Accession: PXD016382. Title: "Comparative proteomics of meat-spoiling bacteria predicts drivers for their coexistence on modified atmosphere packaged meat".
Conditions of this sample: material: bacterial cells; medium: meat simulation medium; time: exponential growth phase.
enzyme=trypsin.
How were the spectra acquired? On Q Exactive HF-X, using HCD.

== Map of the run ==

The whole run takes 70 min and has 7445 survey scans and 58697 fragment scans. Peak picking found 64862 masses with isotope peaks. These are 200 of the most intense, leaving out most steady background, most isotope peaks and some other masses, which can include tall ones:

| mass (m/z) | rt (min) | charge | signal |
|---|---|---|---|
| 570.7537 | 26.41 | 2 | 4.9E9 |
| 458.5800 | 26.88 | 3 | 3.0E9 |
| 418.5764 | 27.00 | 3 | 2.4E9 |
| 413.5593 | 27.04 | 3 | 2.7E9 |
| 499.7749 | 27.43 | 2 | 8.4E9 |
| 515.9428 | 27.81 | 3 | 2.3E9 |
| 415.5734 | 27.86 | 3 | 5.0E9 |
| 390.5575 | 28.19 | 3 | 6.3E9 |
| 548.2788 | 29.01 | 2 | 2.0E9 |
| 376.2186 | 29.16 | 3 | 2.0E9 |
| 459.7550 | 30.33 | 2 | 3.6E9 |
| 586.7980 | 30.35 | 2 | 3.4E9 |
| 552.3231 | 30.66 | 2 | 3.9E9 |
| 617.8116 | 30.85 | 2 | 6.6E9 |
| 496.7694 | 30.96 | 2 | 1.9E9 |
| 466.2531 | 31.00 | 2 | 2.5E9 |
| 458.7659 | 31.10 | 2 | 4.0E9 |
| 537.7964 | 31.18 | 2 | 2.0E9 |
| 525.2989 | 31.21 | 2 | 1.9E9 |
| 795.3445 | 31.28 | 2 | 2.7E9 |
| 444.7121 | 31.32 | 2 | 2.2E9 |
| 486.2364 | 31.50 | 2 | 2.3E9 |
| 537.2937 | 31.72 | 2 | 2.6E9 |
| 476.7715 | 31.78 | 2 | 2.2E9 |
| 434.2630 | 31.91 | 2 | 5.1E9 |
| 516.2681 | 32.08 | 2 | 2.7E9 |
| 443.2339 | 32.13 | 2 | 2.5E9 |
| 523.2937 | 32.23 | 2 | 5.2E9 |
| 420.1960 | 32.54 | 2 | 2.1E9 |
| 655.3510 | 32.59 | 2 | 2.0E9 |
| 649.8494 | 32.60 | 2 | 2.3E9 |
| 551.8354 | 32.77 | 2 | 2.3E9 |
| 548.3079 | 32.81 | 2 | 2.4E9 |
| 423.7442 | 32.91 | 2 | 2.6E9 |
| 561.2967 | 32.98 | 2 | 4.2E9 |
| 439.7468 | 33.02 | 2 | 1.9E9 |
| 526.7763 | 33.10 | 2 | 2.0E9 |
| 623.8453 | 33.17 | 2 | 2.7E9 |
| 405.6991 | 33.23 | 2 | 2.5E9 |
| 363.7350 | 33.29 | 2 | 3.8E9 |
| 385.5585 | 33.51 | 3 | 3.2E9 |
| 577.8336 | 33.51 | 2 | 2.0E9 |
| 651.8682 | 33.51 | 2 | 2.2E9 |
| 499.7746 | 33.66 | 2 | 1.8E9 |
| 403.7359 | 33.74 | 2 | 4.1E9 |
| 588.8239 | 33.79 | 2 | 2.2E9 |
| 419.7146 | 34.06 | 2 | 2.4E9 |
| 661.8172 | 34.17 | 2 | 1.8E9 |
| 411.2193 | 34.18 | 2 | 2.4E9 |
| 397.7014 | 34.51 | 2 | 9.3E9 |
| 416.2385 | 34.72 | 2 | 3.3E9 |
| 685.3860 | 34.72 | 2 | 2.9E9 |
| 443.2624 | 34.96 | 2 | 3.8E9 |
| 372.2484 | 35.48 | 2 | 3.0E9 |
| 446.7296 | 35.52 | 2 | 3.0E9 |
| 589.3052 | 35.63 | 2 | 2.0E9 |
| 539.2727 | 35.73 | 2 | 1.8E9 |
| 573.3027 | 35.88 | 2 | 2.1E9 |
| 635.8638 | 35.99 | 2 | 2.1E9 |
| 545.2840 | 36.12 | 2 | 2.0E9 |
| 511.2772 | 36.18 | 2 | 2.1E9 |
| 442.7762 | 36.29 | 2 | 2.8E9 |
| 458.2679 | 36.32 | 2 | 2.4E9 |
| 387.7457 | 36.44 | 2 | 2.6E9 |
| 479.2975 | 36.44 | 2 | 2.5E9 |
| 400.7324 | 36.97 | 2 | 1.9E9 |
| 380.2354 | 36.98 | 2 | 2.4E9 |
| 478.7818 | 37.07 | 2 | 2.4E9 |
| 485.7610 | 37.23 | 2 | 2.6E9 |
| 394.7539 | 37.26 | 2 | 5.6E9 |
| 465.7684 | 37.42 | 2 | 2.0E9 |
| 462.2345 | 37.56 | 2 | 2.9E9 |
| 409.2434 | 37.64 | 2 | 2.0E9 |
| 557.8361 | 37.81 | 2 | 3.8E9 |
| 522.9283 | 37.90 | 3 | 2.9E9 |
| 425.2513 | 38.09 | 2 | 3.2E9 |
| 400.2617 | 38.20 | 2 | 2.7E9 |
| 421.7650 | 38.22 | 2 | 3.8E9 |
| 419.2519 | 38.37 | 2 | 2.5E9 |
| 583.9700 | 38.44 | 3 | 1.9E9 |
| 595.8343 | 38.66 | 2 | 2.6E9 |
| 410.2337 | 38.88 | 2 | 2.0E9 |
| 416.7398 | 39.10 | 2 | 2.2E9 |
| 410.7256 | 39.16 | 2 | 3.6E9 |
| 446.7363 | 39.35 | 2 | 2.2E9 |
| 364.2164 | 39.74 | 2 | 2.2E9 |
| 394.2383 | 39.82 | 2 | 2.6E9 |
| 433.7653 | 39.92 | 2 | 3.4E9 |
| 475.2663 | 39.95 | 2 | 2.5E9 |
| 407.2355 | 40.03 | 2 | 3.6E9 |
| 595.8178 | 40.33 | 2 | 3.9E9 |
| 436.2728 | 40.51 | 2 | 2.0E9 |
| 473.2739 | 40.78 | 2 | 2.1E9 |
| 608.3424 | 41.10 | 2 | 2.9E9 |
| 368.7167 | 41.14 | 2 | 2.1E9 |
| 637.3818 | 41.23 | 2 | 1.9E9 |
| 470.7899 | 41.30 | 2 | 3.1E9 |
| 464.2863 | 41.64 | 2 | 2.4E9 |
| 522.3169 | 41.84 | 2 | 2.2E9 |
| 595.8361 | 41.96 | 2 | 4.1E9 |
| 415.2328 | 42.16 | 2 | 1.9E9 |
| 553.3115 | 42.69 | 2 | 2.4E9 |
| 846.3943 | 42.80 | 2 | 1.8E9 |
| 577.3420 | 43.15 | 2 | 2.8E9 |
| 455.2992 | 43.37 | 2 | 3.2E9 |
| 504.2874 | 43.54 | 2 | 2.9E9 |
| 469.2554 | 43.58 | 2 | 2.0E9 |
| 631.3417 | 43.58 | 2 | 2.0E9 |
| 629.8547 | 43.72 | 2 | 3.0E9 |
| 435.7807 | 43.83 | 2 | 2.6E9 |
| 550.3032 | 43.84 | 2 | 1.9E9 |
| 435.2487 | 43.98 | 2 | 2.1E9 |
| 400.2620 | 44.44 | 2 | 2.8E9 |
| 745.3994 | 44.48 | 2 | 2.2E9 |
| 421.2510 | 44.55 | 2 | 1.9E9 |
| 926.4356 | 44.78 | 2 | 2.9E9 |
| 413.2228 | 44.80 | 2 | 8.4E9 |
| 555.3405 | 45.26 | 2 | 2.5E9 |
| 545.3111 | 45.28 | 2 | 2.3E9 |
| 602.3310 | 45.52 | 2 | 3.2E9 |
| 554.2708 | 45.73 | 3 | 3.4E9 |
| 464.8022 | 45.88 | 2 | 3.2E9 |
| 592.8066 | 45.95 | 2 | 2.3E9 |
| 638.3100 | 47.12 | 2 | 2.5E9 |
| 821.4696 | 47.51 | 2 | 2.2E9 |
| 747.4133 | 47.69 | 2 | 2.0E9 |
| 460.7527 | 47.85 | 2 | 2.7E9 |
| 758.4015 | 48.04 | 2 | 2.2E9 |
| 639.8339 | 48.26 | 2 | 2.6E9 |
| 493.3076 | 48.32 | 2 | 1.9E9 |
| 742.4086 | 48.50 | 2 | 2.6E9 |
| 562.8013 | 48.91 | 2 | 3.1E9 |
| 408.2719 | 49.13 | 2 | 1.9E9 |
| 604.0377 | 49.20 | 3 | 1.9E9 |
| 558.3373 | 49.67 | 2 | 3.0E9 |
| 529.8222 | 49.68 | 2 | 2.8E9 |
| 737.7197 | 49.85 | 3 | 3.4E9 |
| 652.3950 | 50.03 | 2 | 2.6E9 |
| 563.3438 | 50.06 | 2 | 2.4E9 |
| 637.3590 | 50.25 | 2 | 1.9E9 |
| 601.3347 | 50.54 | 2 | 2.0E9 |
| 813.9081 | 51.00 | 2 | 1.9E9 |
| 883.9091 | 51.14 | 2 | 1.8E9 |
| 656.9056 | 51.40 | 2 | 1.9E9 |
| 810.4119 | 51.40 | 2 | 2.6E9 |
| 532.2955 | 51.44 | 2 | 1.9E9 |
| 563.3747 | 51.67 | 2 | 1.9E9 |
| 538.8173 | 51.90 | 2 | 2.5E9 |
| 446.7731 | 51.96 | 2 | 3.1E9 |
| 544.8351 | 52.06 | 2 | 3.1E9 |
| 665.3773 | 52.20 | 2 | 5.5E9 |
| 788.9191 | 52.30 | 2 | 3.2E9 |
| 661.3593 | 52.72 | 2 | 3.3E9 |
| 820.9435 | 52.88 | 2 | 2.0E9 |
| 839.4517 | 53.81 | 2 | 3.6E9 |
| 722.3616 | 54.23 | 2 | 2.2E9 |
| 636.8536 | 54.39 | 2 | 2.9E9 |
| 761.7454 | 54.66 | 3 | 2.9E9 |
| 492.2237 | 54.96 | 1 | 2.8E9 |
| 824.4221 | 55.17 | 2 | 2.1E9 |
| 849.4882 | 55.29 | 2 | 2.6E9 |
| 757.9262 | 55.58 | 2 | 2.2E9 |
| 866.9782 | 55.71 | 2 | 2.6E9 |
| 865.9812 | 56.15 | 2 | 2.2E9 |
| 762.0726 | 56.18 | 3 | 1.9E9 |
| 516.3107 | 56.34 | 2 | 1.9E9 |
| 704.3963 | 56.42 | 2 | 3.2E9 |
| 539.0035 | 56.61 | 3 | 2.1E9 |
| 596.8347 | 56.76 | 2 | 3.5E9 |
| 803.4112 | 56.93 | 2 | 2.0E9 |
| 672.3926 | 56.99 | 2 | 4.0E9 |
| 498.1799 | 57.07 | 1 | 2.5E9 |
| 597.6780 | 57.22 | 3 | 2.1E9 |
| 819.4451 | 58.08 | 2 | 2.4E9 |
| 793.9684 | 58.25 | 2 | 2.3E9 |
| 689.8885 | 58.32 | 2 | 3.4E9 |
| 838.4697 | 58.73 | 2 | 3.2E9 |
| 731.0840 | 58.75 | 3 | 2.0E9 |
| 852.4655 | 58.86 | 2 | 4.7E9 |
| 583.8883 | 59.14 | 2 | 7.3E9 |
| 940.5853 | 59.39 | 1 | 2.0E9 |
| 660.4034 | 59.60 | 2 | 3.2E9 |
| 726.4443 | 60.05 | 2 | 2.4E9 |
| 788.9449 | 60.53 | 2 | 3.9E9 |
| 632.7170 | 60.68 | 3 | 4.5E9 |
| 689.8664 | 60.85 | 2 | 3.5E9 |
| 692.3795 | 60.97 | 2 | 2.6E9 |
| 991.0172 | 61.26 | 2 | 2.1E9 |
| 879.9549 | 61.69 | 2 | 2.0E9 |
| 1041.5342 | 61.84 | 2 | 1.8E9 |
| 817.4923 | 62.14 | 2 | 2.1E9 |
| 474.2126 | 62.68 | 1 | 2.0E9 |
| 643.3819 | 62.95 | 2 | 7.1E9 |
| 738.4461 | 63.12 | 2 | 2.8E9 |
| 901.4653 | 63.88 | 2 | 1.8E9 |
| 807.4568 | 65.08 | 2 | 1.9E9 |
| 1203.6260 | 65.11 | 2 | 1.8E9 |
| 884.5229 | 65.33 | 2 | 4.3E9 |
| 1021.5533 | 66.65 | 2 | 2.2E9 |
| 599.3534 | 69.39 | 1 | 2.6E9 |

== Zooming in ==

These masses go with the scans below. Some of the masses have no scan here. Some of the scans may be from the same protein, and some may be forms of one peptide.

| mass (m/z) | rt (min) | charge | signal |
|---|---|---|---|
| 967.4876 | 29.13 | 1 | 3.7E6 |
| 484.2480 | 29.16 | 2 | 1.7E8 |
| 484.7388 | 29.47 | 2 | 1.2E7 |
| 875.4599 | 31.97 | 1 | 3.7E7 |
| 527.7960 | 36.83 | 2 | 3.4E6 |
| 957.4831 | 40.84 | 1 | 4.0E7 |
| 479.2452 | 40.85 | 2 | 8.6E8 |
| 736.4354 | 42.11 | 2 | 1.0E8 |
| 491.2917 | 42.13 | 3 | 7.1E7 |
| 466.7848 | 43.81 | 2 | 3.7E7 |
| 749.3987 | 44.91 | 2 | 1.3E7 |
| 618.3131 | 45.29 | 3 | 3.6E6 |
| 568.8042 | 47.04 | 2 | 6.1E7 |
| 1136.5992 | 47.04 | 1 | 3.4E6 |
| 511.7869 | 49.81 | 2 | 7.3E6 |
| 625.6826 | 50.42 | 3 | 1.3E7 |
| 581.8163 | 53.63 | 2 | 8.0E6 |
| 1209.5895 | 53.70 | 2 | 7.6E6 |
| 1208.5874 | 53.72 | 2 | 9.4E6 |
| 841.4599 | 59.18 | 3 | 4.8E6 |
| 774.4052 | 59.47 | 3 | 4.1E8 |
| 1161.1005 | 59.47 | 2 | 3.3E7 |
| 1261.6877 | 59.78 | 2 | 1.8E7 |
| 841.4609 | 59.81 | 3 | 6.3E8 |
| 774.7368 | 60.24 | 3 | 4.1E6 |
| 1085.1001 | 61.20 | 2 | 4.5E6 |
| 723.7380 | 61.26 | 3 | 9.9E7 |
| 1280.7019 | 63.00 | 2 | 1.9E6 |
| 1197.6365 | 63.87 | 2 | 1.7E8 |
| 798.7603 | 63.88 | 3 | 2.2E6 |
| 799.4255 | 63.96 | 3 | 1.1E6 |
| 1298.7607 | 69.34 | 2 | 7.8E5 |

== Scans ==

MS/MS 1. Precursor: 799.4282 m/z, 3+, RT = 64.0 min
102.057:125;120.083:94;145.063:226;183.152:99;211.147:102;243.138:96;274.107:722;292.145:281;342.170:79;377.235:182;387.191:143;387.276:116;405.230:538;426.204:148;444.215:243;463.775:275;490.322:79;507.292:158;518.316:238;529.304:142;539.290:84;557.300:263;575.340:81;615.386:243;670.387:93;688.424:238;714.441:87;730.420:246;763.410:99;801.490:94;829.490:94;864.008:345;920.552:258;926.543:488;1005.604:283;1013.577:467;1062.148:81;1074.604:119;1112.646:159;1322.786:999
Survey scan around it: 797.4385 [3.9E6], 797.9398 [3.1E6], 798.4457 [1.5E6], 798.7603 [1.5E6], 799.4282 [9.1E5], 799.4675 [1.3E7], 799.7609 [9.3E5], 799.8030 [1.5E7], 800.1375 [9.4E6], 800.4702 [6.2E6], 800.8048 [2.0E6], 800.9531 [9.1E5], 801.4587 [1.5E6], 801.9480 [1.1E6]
Hits:
- AVGLSGYLLGVNPFDQPGVEAYK picked at isotope +2 (40%)
Peak labels:
y7+: 763.410
Imm-F: 120.083

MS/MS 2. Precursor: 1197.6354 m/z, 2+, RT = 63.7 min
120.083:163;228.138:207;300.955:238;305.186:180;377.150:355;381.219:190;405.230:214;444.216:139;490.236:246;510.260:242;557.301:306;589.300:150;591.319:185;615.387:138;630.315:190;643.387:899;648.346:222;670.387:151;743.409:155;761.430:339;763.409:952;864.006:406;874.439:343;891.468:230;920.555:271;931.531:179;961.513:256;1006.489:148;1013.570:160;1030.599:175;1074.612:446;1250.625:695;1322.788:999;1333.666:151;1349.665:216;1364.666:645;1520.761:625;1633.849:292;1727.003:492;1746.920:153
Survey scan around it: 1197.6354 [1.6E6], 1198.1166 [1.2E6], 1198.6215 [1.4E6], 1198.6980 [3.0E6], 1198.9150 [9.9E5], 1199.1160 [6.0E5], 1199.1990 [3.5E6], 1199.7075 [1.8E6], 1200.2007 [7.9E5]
Hits:
- AVGLSGYLLGVNPFDQPGVEAYK (99%)
Peak labels:
y7+: 763.409
y11+: 1250.625
y12+: 1364.666
y14+: 1520.761
y8-NH3+: 874.439
b8+: 761.430
y15+: 1633.849
y4+: 510.260
y8+: 891.468
b7+: 648.346
b3+: 228.138
y3+: 381.219
y5-H2O+: 591.319
b10+: 931.531
b11+: 1030.599
Imm-F: 120.083
y16+: 1746.920
y9+: 1006.489
Probably co-isolated: NDFLVSAWLGTM[Oxidation]GC[Carbamidomethyl]ALPGAIASK (2+, m/z 1198.11): y3+ 305.186, b3+ 377.150, b4+ 490.236, y7+ 643.387

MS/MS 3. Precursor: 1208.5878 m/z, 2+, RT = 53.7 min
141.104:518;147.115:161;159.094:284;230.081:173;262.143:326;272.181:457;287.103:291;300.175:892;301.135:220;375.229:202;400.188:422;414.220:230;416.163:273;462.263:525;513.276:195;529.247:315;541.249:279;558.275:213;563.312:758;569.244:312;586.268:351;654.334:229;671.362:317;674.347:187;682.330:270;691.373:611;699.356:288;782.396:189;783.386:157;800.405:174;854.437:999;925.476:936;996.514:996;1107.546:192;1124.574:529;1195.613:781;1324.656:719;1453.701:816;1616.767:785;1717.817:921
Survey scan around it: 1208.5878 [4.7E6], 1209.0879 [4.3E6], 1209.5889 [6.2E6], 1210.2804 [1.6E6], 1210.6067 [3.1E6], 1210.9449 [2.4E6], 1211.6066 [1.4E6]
Hits:
- IWNDGLTYEEAQAAYQTSLDK (99%)
Peak labels:
y7+: 854.437
y9+: 996.514
y8+: 925.476
y15+: 1717.817
b2+: 300.175
y13+: 1453.701
y14+: 1616.767
y11+: 1195.613
y5+: 563.312
y12+: 1324.656
y6+: 691.373
y10+: 1124.574
y4+: 462.263
a2+: 272.181
int(NDGL): 400.188
b5+: 586.268
y2+: 262.143
a6+: 671.362
b4+: 529.247
b5-NH3+: 569.244
int(NDG): 287.103
b6+: 699.356
Imm-W: 159.094
int(WND): 416.163
b6-NH3+: 682.330
b3+: 414.220
int(WN): 301.135
a5+: 558.275
y3+: 375.229
y10-NH3+: 1107.546
b7-H2O+: 782.396
y6-NH3+: 674.347
b7+: 800.405
int(ND): 230.081
y1+: 147.115
b7-NH3+: 783.386

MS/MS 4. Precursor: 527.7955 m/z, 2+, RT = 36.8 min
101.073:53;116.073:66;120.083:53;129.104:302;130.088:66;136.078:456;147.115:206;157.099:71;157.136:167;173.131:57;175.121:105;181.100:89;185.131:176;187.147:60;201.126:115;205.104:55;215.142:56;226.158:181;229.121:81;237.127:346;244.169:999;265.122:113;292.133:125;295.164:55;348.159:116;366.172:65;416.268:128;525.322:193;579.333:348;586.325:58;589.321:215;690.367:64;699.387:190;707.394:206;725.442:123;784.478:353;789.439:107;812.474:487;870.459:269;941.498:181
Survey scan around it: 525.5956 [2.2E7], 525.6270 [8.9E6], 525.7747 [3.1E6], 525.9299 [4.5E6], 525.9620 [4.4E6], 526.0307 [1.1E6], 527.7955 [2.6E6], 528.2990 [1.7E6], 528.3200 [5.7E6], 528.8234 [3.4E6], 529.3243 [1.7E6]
Hits:
- IAYQYAVAR (99%)
Peak labels:
Imm-Y: 136.078
y5+: 579.333
y7+: 870.459
y6+: 707.394
y8+: 941.498
b2+: 185.131
a2+: 157.136
y4+: 416.268
y1+: 175.121
y6-NH3+: 690.367
Imm-Q: 101.073

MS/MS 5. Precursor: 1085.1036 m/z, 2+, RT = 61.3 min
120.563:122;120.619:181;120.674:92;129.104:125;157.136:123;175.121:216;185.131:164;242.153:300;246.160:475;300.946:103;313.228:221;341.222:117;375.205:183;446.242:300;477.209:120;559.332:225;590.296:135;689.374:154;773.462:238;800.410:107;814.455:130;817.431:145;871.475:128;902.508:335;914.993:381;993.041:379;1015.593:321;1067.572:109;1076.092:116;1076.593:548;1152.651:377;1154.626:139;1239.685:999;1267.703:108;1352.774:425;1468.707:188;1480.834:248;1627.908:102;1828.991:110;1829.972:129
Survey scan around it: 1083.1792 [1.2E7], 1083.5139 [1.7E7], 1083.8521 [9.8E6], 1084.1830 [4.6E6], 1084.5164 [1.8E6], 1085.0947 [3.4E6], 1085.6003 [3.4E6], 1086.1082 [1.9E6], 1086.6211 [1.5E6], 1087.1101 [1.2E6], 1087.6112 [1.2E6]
Hits:
- AIGVSNFQISHLETLLAEAR (99%)
Peak labels:
y11+: 1239.685
precursor-NH3++: 1076.593
y2+: 246.160
y12+: 1352.774
y16++: 914.993
y18++: 993.041
y10+: 1152.651
y8+: 902.508
y9+: 1015.593
b3+: 242.153
y4+: 446.242
y13+: 1480.834
y7+: 773.462
y5+: 559.332
a4+: 313.228
y1+: 175.121
y3+: 375.205
b2+: 185.131
b7+: 689.374
b8+: 817.431
y14++: 814.455
y15++: 871.475
a2+: 157.136
b4+: 341.222
precursor-H2O++: 1076.092
y16+: 1828.991
b12+: 1267.703
b8-NH3+: 800.410
y14+: 1627.908

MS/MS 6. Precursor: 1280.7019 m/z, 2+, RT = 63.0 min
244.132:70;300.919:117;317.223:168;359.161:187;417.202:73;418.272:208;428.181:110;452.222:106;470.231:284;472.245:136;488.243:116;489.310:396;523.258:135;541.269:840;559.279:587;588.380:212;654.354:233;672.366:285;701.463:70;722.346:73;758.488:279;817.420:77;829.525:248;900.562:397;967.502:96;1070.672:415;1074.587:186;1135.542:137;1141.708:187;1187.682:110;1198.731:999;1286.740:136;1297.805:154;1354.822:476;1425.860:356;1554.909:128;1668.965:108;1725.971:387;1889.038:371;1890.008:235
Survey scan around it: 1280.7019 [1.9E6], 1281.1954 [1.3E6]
Hits:
- SIDTAAIYGNEAGVGAGIAAGLVATGLK (99%)
Peak labels:
y14+: 1198.731
b6-H2O+: 541.269
b6+: 559.279
y16+: 1354.822
y12+: 1070.672
y10+: 900.562
y5+: 489.310
y20+: 1725.971
y21+: 1889.038
y17+: 1425.860
b7+: 672.366
b5-H2O+: 470.231
y8+: 758.488
y9+: 829.525
b7-H2O+: 654.354
y6+: 588.380
y4+: 418.272
y13+: 1141.708
int(DTAA): 359.161
y3+: 317.223
y15+: 1297.805
b11+: 1135.542
y18+: 1554.909
b5+: 488.243
y19+: 1668.965
b8-H2O+: 817.420
b4+: 417.202
y7+: 701.463
int(TAA): 244.132

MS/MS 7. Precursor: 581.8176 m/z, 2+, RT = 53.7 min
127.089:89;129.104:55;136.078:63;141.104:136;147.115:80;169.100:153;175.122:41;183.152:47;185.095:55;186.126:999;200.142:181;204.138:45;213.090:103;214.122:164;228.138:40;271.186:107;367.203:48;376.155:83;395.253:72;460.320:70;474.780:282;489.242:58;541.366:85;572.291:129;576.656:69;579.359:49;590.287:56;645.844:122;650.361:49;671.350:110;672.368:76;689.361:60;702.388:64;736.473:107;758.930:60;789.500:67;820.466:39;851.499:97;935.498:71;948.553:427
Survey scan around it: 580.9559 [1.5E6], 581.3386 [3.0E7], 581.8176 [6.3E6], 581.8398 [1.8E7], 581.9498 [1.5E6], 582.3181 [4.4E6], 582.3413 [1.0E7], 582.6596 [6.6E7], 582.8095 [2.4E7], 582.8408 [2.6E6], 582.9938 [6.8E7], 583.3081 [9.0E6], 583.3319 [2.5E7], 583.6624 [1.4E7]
Hits:
- NLDGLN[Deamidated]FLAGK (80%)
Peak labels:
y2-H2O+: 186.126
a2+: 200.142
y1+: 147.115
y9+: 935.498
y1-H2O+: 129.104
y6+: 650.361
y2+: 204.138
b2+: 228.138
y8+: 820.466

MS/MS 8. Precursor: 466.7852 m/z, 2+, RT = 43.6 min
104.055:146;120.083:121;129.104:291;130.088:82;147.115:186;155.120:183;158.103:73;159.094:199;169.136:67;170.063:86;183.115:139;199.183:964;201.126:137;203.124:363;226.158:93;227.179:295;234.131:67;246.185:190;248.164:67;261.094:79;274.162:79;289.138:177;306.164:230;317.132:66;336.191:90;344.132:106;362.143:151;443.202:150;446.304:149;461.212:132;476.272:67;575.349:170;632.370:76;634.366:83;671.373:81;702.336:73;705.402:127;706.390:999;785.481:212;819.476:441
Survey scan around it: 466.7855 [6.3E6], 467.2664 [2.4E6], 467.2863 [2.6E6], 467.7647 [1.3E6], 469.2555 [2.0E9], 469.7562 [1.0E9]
Hits:
- ILMETVVK (99%)
Peak labels:
y6+: 706.390
a2+: 199.183
y7+: 819.476
b2+: 227.179
y1-H2O+: 129.104
y2+: 246.185
y1+: 147.115
y5+: 575.349
int(MET): 362.143
y4+: 446.304
Imm-M: 104.055
int(TV-H2O): 183.115
int(TV): 201.126
int(METV): 461.212
int(MET-H2O): 344.132
y1-NH3+: 130.088
int(ME): 261.094

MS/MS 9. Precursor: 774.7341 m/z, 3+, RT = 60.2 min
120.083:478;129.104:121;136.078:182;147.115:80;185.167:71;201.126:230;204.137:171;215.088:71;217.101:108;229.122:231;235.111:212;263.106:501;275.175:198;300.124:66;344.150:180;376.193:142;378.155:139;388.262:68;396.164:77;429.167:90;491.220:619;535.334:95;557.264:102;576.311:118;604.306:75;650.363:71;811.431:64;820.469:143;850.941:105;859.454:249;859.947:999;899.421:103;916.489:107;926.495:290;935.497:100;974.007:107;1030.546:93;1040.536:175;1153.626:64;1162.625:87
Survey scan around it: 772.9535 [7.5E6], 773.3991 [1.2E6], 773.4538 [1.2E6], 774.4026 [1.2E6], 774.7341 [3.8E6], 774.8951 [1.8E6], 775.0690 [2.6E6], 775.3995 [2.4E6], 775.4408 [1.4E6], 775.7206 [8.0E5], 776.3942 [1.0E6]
Hits:
- FDIDIPSDEKNLDGLN[Deamidated]FLAGK (99%)
Peak labels:
y16++: 859.947
b4+: 491.220
b2+: 263.106
Imm-F: 120.083
int(DI): 229.122
int(DI-CO): 201.126
a2+: 235.111
y3+: 275.175
int(DID): 344.150
y2+: 204.137
y8+: 820.469
b3+: 376.193
y1-H2O+: 129.104
a5+: 576.311
y17++: 916.489
y18++: 974.007
y16-H2O++: 850.941
int(PSDEK): 557.264
y9+: 935.497
y5+: 535.334
y19++: 1030.546
int(PSDE): 429.167
y11+: 1162.625
y1+: 147.115
b5+: 604.306
y6+: 650.363
y4+: 388.262
int(PSD): 300.124

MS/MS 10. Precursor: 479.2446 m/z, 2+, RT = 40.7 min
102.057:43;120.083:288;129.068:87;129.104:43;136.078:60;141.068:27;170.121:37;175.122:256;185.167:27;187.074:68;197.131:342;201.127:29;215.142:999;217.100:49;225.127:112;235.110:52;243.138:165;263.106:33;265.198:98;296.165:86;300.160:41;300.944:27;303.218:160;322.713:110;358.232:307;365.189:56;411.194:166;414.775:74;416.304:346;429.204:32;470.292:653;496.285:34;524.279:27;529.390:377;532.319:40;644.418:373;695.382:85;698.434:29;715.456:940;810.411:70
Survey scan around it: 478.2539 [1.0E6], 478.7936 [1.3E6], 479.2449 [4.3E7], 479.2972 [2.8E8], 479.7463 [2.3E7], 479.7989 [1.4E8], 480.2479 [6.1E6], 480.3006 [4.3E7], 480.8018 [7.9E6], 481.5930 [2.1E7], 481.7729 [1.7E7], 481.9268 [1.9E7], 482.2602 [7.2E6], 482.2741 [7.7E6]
Hits:
- FDYSNALK (90%)
Peak labels:
Imm-F: 120.083
y6+: 695.382
y7+: 810.411
Imm-Y: 136.078
a2+: 235.110
y5+: 532.319
b2+: 263.106

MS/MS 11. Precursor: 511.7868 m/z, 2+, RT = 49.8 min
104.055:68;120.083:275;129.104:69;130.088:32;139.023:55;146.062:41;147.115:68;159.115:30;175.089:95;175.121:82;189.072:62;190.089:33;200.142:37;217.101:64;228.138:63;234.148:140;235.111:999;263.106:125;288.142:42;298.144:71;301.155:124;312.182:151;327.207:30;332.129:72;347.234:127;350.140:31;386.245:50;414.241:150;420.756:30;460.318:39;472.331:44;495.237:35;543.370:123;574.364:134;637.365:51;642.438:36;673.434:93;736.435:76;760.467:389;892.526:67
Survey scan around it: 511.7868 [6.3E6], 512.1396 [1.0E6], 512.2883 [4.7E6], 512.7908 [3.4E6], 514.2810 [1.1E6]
Hits:
- DFSVNIISK (99%)
Peak labels:
a2+: 235.111
y7+: 760.467
Imm-F: 120.083
int(SVNI): 414.241
y2+: 234.148
y5+: 574.364
y3+: 347.234
b2+: 263.106
int(SVN): 301.155
y6+: 673.434
b3-H2O+: 332.129
y1-H2O+: 129.104
y1+: 147.115
int(NI): 228.138
y4+: 460.318
int(NI-CO): 200.142
y1-NH3+: 130.088
b3+: 350.140
int(VNI): 327.207
Probably co-isolated: MGVVLETFK (2+, m/z 512.29): b2+ 189.072, b3+ 288.142, y5+ 637.365, y6+ 736.435, y8+ 892.526

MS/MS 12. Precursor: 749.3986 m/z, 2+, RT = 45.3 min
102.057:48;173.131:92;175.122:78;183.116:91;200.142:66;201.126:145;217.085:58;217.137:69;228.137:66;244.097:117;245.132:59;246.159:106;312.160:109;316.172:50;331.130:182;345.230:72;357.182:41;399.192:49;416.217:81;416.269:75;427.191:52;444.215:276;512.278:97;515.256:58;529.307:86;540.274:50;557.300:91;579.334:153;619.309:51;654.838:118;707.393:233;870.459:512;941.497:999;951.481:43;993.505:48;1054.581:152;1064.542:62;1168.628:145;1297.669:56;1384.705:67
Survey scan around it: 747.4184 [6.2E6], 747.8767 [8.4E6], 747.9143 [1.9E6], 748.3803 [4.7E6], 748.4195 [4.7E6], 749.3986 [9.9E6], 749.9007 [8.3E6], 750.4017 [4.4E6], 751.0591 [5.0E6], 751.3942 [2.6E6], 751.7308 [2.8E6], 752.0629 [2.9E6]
Relative to scan 4, this peptide measures about 443.21 Da heavier. The peaks in common include scan 4's y1+, y4+, y5+, y6+, y7+ and y8+.
Hits:
- ISENIAYQYAVAR (99%)
Peak labels:
y8+: 941.497
y7+: 870.459
b4+: 444.215
y6+: 707.393
int(SEN): 331.130
y5+: 579.334
y9+: 1054.581
b2+: 201.126
y10+: 1168.628
int(EN): 244.097
b3-H2O+: 312.160
y2+: 246.159
a2+: 173.131
b5+: 557.300
b2-H2O+: 183.116
a5+: 529.307
a4+: 416.217
y1+: 175.122
y4+: 416.269
y3+: 345.230
y12+: 1384.705
int(NI): 228.137
int(NI-CO): 200.142
int(SE): 217.085
y11+: 1297.669
b4-NH3+: 427.191
b5-NH3+: 540.274
Imm-E: 102.057
int(ENI): 357.182

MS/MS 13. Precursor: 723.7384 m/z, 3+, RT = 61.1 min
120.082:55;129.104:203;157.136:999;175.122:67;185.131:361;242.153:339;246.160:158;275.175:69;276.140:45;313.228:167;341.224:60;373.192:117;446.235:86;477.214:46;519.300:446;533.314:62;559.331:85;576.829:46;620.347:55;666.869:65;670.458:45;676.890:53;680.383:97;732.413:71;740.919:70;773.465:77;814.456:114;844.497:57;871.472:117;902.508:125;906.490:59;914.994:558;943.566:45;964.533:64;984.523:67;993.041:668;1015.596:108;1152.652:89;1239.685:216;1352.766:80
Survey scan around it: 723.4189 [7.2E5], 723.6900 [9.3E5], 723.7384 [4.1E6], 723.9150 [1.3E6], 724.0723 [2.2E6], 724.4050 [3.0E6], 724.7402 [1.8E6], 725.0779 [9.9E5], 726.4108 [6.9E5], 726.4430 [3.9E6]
Same neutral mass as scan 5, in a different charge state and at about the same time. Recurring here: that scan's y9+, y10+, y11+, y12+, y14++, y15++, y16++ and y18++.
Hits:
- AIGVSNFQISHLETLLAEAR (99%)
Peak labels:
a2+: 157.136
y18++: 993.041
y16++: 914.994
b2+: 185.131
b3+: 242.153
y11+: 1239.685
a4+: 313.228
y2+: 246.160
y8+: 902.508
y15++: 871.472
y14++: 814.456
y9+: 1015.596
y10+: 1152.652
y5+: 559.331
y12+: 1352.766
y7+: 773.465
y13-NH3++: 732.413
y13++: 740.919
y18-NH3++: 984.523
y1+: 175.122
y17++: 964.533
b4+: 341.224
y16-NH3++: 906.490
Imm-F: 120.082
y11++: 620.347
y12++: 676.890
int(SNFQ): 477.214
y10++: 576.829
int(FQ): 276.140

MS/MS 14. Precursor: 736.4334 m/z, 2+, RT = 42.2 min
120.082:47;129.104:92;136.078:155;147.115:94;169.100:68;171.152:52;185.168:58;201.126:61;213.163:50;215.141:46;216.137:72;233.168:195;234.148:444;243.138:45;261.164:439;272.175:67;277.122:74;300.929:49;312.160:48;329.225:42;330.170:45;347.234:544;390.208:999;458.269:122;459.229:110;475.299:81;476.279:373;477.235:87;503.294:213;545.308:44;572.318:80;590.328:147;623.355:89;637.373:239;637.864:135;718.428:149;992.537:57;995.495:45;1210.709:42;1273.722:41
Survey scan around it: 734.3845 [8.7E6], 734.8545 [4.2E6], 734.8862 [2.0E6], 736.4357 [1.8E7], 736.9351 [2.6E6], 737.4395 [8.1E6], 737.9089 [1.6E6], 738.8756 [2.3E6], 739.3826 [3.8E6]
Hits:
- VVPAINQVELHPR (90%)
Peak labels:
y2+: 272.175
y8+: 992.537
a2+: 171.152
y11+: 1273.722

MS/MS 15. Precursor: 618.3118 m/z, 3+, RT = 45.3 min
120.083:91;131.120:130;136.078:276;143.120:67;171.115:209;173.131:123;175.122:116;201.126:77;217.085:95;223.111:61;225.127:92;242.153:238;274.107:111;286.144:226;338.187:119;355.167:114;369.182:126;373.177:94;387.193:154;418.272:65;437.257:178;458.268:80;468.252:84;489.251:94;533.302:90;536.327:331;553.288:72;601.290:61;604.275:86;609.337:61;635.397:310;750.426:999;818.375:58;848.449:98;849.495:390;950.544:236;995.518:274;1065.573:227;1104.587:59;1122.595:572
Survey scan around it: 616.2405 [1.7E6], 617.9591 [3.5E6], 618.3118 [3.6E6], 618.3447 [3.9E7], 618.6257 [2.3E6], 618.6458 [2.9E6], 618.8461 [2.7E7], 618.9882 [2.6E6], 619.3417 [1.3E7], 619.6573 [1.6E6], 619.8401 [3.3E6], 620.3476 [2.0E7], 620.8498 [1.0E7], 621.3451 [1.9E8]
Hits:
- YSTDLHSLGQYVQEGR (40%)
Peak labels:
Imm-Y: 136.078
y5-NH3++: 286.144
y1+: 175.122
y4+: 489.251
a2+: 223.111

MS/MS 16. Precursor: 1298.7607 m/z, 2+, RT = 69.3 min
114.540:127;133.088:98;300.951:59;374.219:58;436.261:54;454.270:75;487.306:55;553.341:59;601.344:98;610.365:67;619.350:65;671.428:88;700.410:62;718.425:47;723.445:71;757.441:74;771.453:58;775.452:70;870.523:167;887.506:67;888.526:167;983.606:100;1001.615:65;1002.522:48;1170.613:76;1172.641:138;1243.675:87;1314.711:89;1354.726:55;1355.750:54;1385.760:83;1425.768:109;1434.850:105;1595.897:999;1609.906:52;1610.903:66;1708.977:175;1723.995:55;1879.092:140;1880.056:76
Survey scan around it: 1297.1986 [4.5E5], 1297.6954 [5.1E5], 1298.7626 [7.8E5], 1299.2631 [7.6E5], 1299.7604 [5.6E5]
Hits:
- FSVLTAVGLLPIAAAGIDTDAILAGAR (99%)
Peak labels:
y17+: 1595.897
y18+: 1708.977
b9-H2O+: 870.523
b9+: 888.526
y20+: 1879.092
y12+: 1172.641
b10-H2O+: 983.606
b6-H2O+: 601.344
y14+: 1314.711
y7+: 671.428
y13+: 1243.675
y15+: 1385.760
b8-H2O+: 757.441
b8+: 775.452
y9+: 887.506
b10+: 1001.615
b6+: 619.350
b7-H2O+: 700.410
y4+: 374.219
y5+: 487.306
y10+: 1002.522
b7+: 718.425

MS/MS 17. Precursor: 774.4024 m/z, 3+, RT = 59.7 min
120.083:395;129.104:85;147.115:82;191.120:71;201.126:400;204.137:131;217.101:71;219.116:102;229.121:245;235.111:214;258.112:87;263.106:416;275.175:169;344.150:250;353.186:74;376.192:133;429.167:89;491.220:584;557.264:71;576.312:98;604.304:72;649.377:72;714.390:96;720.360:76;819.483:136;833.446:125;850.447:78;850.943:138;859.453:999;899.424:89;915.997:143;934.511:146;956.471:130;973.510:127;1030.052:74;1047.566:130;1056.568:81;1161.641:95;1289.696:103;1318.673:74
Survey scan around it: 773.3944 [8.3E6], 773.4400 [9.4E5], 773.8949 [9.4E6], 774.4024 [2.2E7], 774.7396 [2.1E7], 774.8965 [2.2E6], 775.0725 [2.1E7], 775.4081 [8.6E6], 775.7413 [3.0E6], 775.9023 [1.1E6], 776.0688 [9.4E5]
Relative to scan 9, this peptide measures about 1.00 Da lighter. Shared peaks include scan 9's b2+, b3+, b4+, b5+, y1+, y2+ and y3+. Shifted by that mass, divided by the ion's charge: that scan's y6+ to 649.377, y8+ to 819.483, y9+ to 934.511, y11+ to 1161.641, y16++ to 859.453.
Hits:
- FDIDIPSDEKNLDGLNFLAGK (99%)
Peak labels:
y16++: 859.453
b4+: 491.220
b2+: 263.106
int(DI-CO): 201.126
Imm-F: 120.083
int(DID): 344.150
int(DI): 229.121
a2+: 235.111
y3+: 275.175
y9+: 934.511
y17++: 915.997
y16-NH3++: 850.943
y8+: 819.483
b3+: 376.192
y2+: 204.137
y18++: 973.510
a5+: 576.312
y11+: 1161.641
int(PSDE): 429.167
y1-H2O+: 129.104
y1+: 147.115
y16-H2O++: 850.447
y19++: 1030.052
b5+: 604.304
y6+: 649.377
int(PSDEK): 557.264

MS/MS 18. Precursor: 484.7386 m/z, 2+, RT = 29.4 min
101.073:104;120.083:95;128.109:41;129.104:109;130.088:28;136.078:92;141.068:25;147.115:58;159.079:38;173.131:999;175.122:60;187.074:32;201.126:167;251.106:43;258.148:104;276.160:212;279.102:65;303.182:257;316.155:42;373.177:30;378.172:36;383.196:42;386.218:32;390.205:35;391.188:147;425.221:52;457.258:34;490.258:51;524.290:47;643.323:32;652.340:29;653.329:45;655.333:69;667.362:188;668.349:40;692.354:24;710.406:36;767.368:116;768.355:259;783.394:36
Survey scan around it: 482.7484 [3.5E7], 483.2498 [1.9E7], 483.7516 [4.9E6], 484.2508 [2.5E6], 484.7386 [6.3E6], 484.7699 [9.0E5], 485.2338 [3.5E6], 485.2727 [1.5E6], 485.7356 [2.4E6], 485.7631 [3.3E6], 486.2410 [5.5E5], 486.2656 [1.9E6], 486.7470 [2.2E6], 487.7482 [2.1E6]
Hits:
- TVDYVN[Deamidated]EK (98%)
Peak labels:
a2+: 173.131
y6+: 768.355
y2+: 276.160
b2+: 201.126
y3+: 391.188
y1-H2O+: 129.104
y2-H2O+: 258.148
Imm-Y: 136.078
int(DY): 279.102
y1+: 147.115
y4+: 490.258
y5+: 653.329
int(DY-CO): 251.106
b3+: 316.155
int(VDY): 378.172
y3-H2O+: 373.177
y1-NH3+: 130.088

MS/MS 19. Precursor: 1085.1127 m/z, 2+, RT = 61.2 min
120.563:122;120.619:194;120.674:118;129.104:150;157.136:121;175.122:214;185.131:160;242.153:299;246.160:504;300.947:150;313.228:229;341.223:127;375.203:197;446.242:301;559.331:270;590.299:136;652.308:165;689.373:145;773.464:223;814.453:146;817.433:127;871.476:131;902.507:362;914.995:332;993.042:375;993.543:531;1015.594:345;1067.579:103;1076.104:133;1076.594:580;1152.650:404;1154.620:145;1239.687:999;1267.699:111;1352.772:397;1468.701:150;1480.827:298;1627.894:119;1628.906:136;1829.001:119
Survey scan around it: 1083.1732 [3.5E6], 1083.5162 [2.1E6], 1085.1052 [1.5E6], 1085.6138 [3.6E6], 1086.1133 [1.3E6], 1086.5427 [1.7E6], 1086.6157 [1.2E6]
The same neutral mass as scan 13, at another charge and at about the same time. Shared peaks include that scan's y9+, y10+, y11+, y12+, y14++, y15++, y16++ and y18++.
Hits:
- AIGVSNFQISHLETLLAEAR (90%)
Peak labels:
y11+: 1239.687
precursor-NH3++: 1076.594
y18++ M+1: 993.543
y2+: 246.160
y10+: 1152.650
y12+: 1352.772
y18++: 993.042
y8+: 902.507
y9+: 1015.594
y16++: 914.995
y4+: 446.242
b3+: 242.153
y13+: 1480.827
y5+: 559.331
a4+: 313.228
y7+: 773.464
y1+: 175.122
y3+: 375.203
b2+: 185.131
y14++: 814.453
b11+: 1154.620
b7+: 689.373
y14+ M+1: 1628.906
precursor-H2O++: 1076.104
y15++: 871.476
b4+: 341.223
b8+: 817.433
a2+: 157.136
y14+: 1627.894
b12+: 1267.699

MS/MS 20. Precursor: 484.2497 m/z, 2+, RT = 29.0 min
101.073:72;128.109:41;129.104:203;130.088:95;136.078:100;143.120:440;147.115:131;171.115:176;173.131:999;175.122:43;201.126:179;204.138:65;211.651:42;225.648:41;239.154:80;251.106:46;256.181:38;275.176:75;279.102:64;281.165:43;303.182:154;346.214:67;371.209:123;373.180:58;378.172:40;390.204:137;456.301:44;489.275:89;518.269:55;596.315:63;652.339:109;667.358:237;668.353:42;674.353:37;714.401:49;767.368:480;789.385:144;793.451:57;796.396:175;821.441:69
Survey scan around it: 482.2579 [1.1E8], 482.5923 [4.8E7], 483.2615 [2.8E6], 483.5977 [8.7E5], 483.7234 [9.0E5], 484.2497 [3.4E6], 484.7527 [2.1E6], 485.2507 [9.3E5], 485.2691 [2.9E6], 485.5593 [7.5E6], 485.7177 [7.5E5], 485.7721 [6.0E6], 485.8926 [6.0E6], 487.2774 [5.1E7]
Compared with scan 18, this peptide measures about 0.98 Da lighter. Shared peaks include that scan's b2+ and y1+. Shifted by that mass: that scan's y3+ to 390.204, y4+ to 489.275, y5+ to 652.339, y6+ to 767.368.
Hits:
- TVDYVNEK (99%)
Peak labels:
a2+: 173.131
y6+: 767.368
y1-H2O+: 129.104
b2+: 201.126
y3+: 390.204
y1+: 147.115
y5+: 652.339
Imm-Y: 136.078
y1-NH3+: 130.088
y4+: 489.275
int(DY): 279.102
y3-NH3+: 373.180
int(DY-CO): 251.106
int(VDY): 378.172

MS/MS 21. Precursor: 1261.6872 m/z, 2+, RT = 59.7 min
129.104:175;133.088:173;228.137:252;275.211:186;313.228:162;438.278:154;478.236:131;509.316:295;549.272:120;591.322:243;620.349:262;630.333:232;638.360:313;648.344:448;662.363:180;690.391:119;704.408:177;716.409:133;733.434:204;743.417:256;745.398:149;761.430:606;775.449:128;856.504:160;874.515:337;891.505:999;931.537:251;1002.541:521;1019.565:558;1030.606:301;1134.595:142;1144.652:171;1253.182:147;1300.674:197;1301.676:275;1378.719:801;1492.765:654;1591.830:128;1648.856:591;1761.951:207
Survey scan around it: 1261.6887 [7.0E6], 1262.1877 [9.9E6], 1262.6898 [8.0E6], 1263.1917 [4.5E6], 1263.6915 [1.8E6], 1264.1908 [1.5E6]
Compared with scan 2, this peptide measures about 128.10 Da heavier. The peaks in common include that scan's b3+, b7+, b8+, b10+ and b11+. Shifted by that mass: scan 2's y3+ to 509.316 (y4+ here), y4+ to 638.360 (y5+ here), y7+ to 891.505 (y8+ here), y8+ to 1019.565 (y9+ here), y9+ to 1134.595 (y10+ here).
Hits:
- AVGLSGYLLGVNPFDQPGVEAYKK (99%)
Peak labels:
y8+: 891.505
y12+: 1378.719
y13+: 1492.765
b8+: 761.430
y15+: 1648.856
y9+: 1019.565
y9-NH3+: 1002.541
b7+: 648.344
b9+: 874.515
y5+: 638.360
b11+: 1030.606
y4+: 509.316
y5-H2O+: 620.349
b8-H2O+: 743.417
b3+: 228.137
b10+: 931.537
b7-H2O+: 630.333
y16+: 1761.951
a8+: 733.434
y2+: 275.211
y1-H2O+: 129.104
b12+: 1144.652
b9-H2O+: 856.504
y3+: 438.278
precursor-NH3++: 1253.182
y10+: 1134.595
y14+: 1591.830

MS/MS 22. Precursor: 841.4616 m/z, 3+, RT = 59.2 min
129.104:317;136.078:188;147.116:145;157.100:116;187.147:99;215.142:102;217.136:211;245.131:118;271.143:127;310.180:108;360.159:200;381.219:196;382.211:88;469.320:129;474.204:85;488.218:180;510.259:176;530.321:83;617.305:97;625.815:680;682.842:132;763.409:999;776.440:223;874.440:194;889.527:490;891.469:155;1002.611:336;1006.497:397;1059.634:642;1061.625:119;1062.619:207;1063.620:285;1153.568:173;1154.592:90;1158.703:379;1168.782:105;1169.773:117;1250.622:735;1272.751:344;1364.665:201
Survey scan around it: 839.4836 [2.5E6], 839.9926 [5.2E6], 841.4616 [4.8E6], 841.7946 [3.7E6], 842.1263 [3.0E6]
Compared with scan 2, the neutral mass is about 128.11 Da heavier. Recurring here: scan 2's y3+, y4+, y7+, y8+, y9+, y11+ and y12+. Moved by the same mass: scan 2's b7+ to 776.440 (b8+ here), b8+ to 889.527 (b9+ here), b10+ to 1059.634 (b11+ here), b11+ to 1158.703 (b12+ here).
Hits:
- KAVGLSGYLLGVNPFDQPGVEAYK (99%)
Peak labels:
y7+: 763.409
y11+: 1250.622
y11++: 625.815
b11+: 1059.634
b9+: 889.527
y9+: 1006.497
b12+: 1158.703
b13+: 1272.751
b10+: 1002.611
y1-H2O+: 129.104
b8+: 776.440
int(PF-CO): 217.136
y12+: 1364.665
int(PFD): 360.159
y3+: 381.219
y8-NH3+: 874.440
Imm-Y: 136.078
int(PFDQ): 488.218
y4+: 510.259
y10+: 1153.568
y8+: 891.469
y1+: 147.116
y12++: 682.842
b5+: 469.320
int(GVN): 271.143
int(PF): 245.131
int(VG): 157.100
y2+: 310.180
y11-NH3++: 617.305
y7++: 382.211
int(NPFD): 474.204
b11++: 530.321

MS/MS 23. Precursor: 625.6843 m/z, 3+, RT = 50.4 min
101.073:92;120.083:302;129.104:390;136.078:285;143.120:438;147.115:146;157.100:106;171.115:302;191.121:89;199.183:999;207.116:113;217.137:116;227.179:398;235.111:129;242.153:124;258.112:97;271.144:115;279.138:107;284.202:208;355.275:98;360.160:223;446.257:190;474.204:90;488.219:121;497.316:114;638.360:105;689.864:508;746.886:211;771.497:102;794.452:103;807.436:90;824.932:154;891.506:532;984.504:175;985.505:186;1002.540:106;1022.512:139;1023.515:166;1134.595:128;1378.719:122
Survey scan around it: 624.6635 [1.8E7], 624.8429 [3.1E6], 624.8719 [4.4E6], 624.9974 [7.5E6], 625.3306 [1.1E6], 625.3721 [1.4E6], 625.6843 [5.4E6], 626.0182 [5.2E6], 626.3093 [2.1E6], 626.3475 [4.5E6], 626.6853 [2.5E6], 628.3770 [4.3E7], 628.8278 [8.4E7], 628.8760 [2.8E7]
Against scan 21, the neutral mass is about 647.33 Da lighter. Shared peaks include scan 21's y5+, y8+, y10+ and y12+. Moved by the same mass: scan 21's b9+ to 227.179 (b2+ here), b10+ to 284.202 (b3+ here), b12+ to 497.316 (b5+ here).
Hits:
- LLGVNPFDQPGVEAYKK (99%)
Peak labels:
a2+: 199.183
y8+: 891.506
y12++: 689.864
int(LG-CO): 143.120
b2+: 227.179
y1-H2O+: 129.104
int(LG): 171.115
Imm-F: 120.083
Imm-Y: 136.078
int(PFD): 360.160
y13++: 746.886
b3+: 284.202
y8++: 446.257
y15++: 824.932
y1+: 147.115
int(AY): 235.111
y10+: 1134.595
y12+: 1378.719
int(PFDQ): 488.219
int(GVN): 271.144
b5+: 497.316
int(AY-CO): 207.116
y9-NH3+: 1002.540
int(GV): 157.100
y5+: 638.360
y7+: 794.452
Imm-Q: 101.073
int(NPFD): 474.204

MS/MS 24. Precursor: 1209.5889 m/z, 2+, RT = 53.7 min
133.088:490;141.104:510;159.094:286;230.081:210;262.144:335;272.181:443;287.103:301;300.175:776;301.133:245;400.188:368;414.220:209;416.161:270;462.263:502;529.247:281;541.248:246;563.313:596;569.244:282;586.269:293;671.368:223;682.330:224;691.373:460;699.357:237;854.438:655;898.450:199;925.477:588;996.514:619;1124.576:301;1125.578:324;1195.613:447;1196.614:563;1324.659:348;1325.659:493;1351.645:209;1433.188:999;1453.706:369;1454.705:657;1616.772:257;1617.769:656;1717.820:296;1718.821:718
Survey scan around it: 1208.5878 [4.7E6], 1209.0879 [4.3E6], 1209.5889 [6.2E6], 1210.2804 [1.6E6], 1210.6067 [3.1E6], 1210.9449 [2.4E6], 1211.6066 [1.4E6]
Hits:
- IWNDGLTYEEAQAAYQTSLDK picked at isotope +2 (99%)
Peak labels:
b2+: 300.175
y15+ M+1: 1718.821
y13+ M+1: 1454.705
y14+ M+1: 1617.769
y7+: 854.438
y9+: 996.514
y5+: 563.313
y8+: 925.477
y11+ M+1: 1196.614
y4+: 462.263
y12+ M+1: 1325.659
y6+: 691.373
y11+: 1195.613
a2+: 272.181
y13+: 1453.706
int(NDGL): 400.188
y12+: 1324.659
y2+: 262.144
y10+ M+1: 1125.578
y10+: 1124.576
int(NDG): 287.103
y15+: 1717.820
b5+: 586.269
Imm-W: 159.094
b5-NH3+: 569.244
b4+: 529.247
int(WND): 416.161
y14+: 1616.772
int(WN): 301.133
b6+: 699.357
b6-NH3+: 682.330
int(ND): 230.081
b3+: 414.220

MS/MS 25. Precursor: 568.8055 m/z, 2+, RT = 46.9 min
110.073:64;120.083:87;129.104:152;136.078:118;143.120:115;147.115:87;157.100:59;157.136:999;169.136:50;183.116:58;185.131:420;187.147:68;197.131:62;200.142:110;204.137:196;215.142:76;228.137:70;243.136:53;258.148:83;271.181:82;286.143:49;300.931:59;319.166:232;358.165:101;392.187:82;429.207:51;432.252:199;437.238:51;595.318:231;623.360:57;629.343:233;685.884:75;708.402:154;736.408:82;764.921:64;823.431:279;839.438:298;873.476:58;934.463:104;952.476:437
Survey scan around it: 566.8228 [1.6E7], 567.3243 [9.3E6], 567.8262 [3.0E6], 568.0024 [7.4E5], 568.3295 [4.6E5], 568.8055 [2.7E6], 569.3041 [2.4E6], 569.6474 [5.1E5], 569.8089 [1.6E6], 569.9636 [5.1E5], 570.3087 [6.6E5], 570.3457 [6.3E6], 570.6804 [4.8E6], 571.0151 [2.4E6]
Hits:
- ALEDLYLDGK (99%)
Peak labels:
a2+: 157.136
y8+: 952.476
b2+: 185.131
y7+: 823.431
y3+: 319.166
y5+: 595.318
y4+: 432.252
y2+: 204.137
y6+: 708.402
y1-H2O+: 129.104
Imm-Y: 136.078
y8-H2O+: 934.463
int(LED): 358.165
y1+: 147.115
int(DLY): 392.187
int(LE-CO): 215.142
int(LE): 243.136
b4+: 429.207
int(LDG): 286.143

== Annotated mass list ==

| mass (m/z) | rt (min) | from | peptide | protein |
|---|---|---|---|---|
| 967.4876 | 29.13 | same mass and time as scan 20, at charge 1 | TVDYVNEK | pgi |
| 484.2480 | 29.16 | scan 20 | TVDYVNEK | pgi |
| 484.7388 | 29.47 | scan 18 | TVDYVN[Deamidated]EK | pgi |
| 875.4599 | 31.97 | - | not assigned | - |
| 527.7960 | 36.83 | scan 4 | IAYQYAVAR | pgi |
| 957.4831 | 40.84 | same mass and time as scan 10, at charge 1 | FDYSNALK | pgi |
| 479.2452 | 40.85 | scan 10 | FDYSNALK | pgi |
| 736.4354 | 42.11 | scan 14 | VVPAINQVELHPR | pgoN |
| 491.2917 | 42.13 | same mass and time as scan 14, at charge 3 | VVPAINQVELHPR | pgoN |
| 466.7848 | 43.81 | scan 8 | ILMETVVK | pgi |
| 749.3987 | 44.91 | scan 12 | ISENIAYQYAVAR | pgi |
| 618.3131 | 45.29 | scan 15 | YSTDLHSLGQYVQEGR (only a guess) | pgi, if the peptide is right |
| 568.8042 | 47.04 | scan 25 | ALEDLYLDGK | pgoN |
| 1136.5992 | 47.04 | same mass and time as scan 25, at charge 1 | ALEDLYLDGK | pgoN |
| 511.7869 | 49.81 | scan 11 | DFSVNIISK | pgi |
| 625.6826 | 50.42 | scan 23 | LLGVNPFDQPGVEAYKK | pgi |
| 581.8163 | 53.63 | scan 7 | NLDGLN[Deamidated]FLAGK (uncertain) | pgi, if the peptide is right |
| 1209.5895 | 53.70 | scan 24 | IWNDGLTYEEAQAAYQTSLDK picked at isotope +2 | pgoN |
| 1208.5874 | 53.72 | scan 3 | IWNDGLTYEEAQAAYQTSLDK | pgoN |
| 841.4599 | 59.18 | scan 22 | KAVGLSGYLLGVNPFDQPGVEAYK | pgi |
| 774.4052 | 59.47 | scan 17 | FDIDIPSDEKNLDGLNFLAGK | pgi |
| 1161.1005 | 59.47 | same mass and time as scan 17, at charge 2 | FDIDIPSDEKNLDGLNFLAGK | pgi |
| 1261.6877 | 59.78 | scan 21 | AVGLSGYLLGVNPFDQPGVEAYKK | pgi |
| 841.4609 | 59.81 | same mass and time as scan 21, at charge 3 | AVGLSGYLLGVNPFDQPGVEAYKK | pgi |
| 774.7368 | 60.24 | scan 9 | FDIDIPSDEKNLDGLN[Deamidated]FLAGK | pgi |
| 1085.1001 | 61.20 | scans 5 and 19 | AIGVSNFQISHLETLLAEAR | pgoN |
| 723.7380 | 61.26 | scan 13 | AIGVSNFQISHLETLLAEAR | pgoN |
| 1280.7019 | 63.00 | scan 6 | SIDTAAIYGNEAGVGAGIAAGLVATGLK | pgoN |
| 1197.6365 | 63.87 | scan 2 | AVGLSGYLLGVNPFDQPGVEAYK | pgi |
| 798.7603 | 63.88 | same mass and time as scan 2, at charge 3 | AVGLSGYLLGVNPFDQPGVEAYK | pgi |
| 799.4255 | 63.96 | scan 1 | AVGLSGYLLGVNPFDQPGVEAYK picked at isotope +2 (only a guess) | pgi, if the peptide is right |
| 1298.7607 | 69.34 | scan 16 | FSVLTAVGLLPIAAAGIDTDAILAGAR | pgi |

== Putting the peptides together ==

- Scans 2, 4, 8, 9, 10, 11, 12, 16, 17, 18, 20, 21, 22 and 23: 12 peptides of Glucose-6-phosphate isomerase (pgi, A0A1D2LA04). These scans cover residues 6-13, 136-144, 208-234, 245-257, 323-330, 336-364 and 402-426 of its 450 residues. Scans 1, 7 and 15 may belong here too.
- Scans 3, 5, 6, 13, 14, 19, 24 and 25: 5 peptides of Aldo/keto reductase (pgoN, A0A1D2LJN4). These scans cover residues 47-74, 84-104, 129-138 and 141-173 of its 281 residues.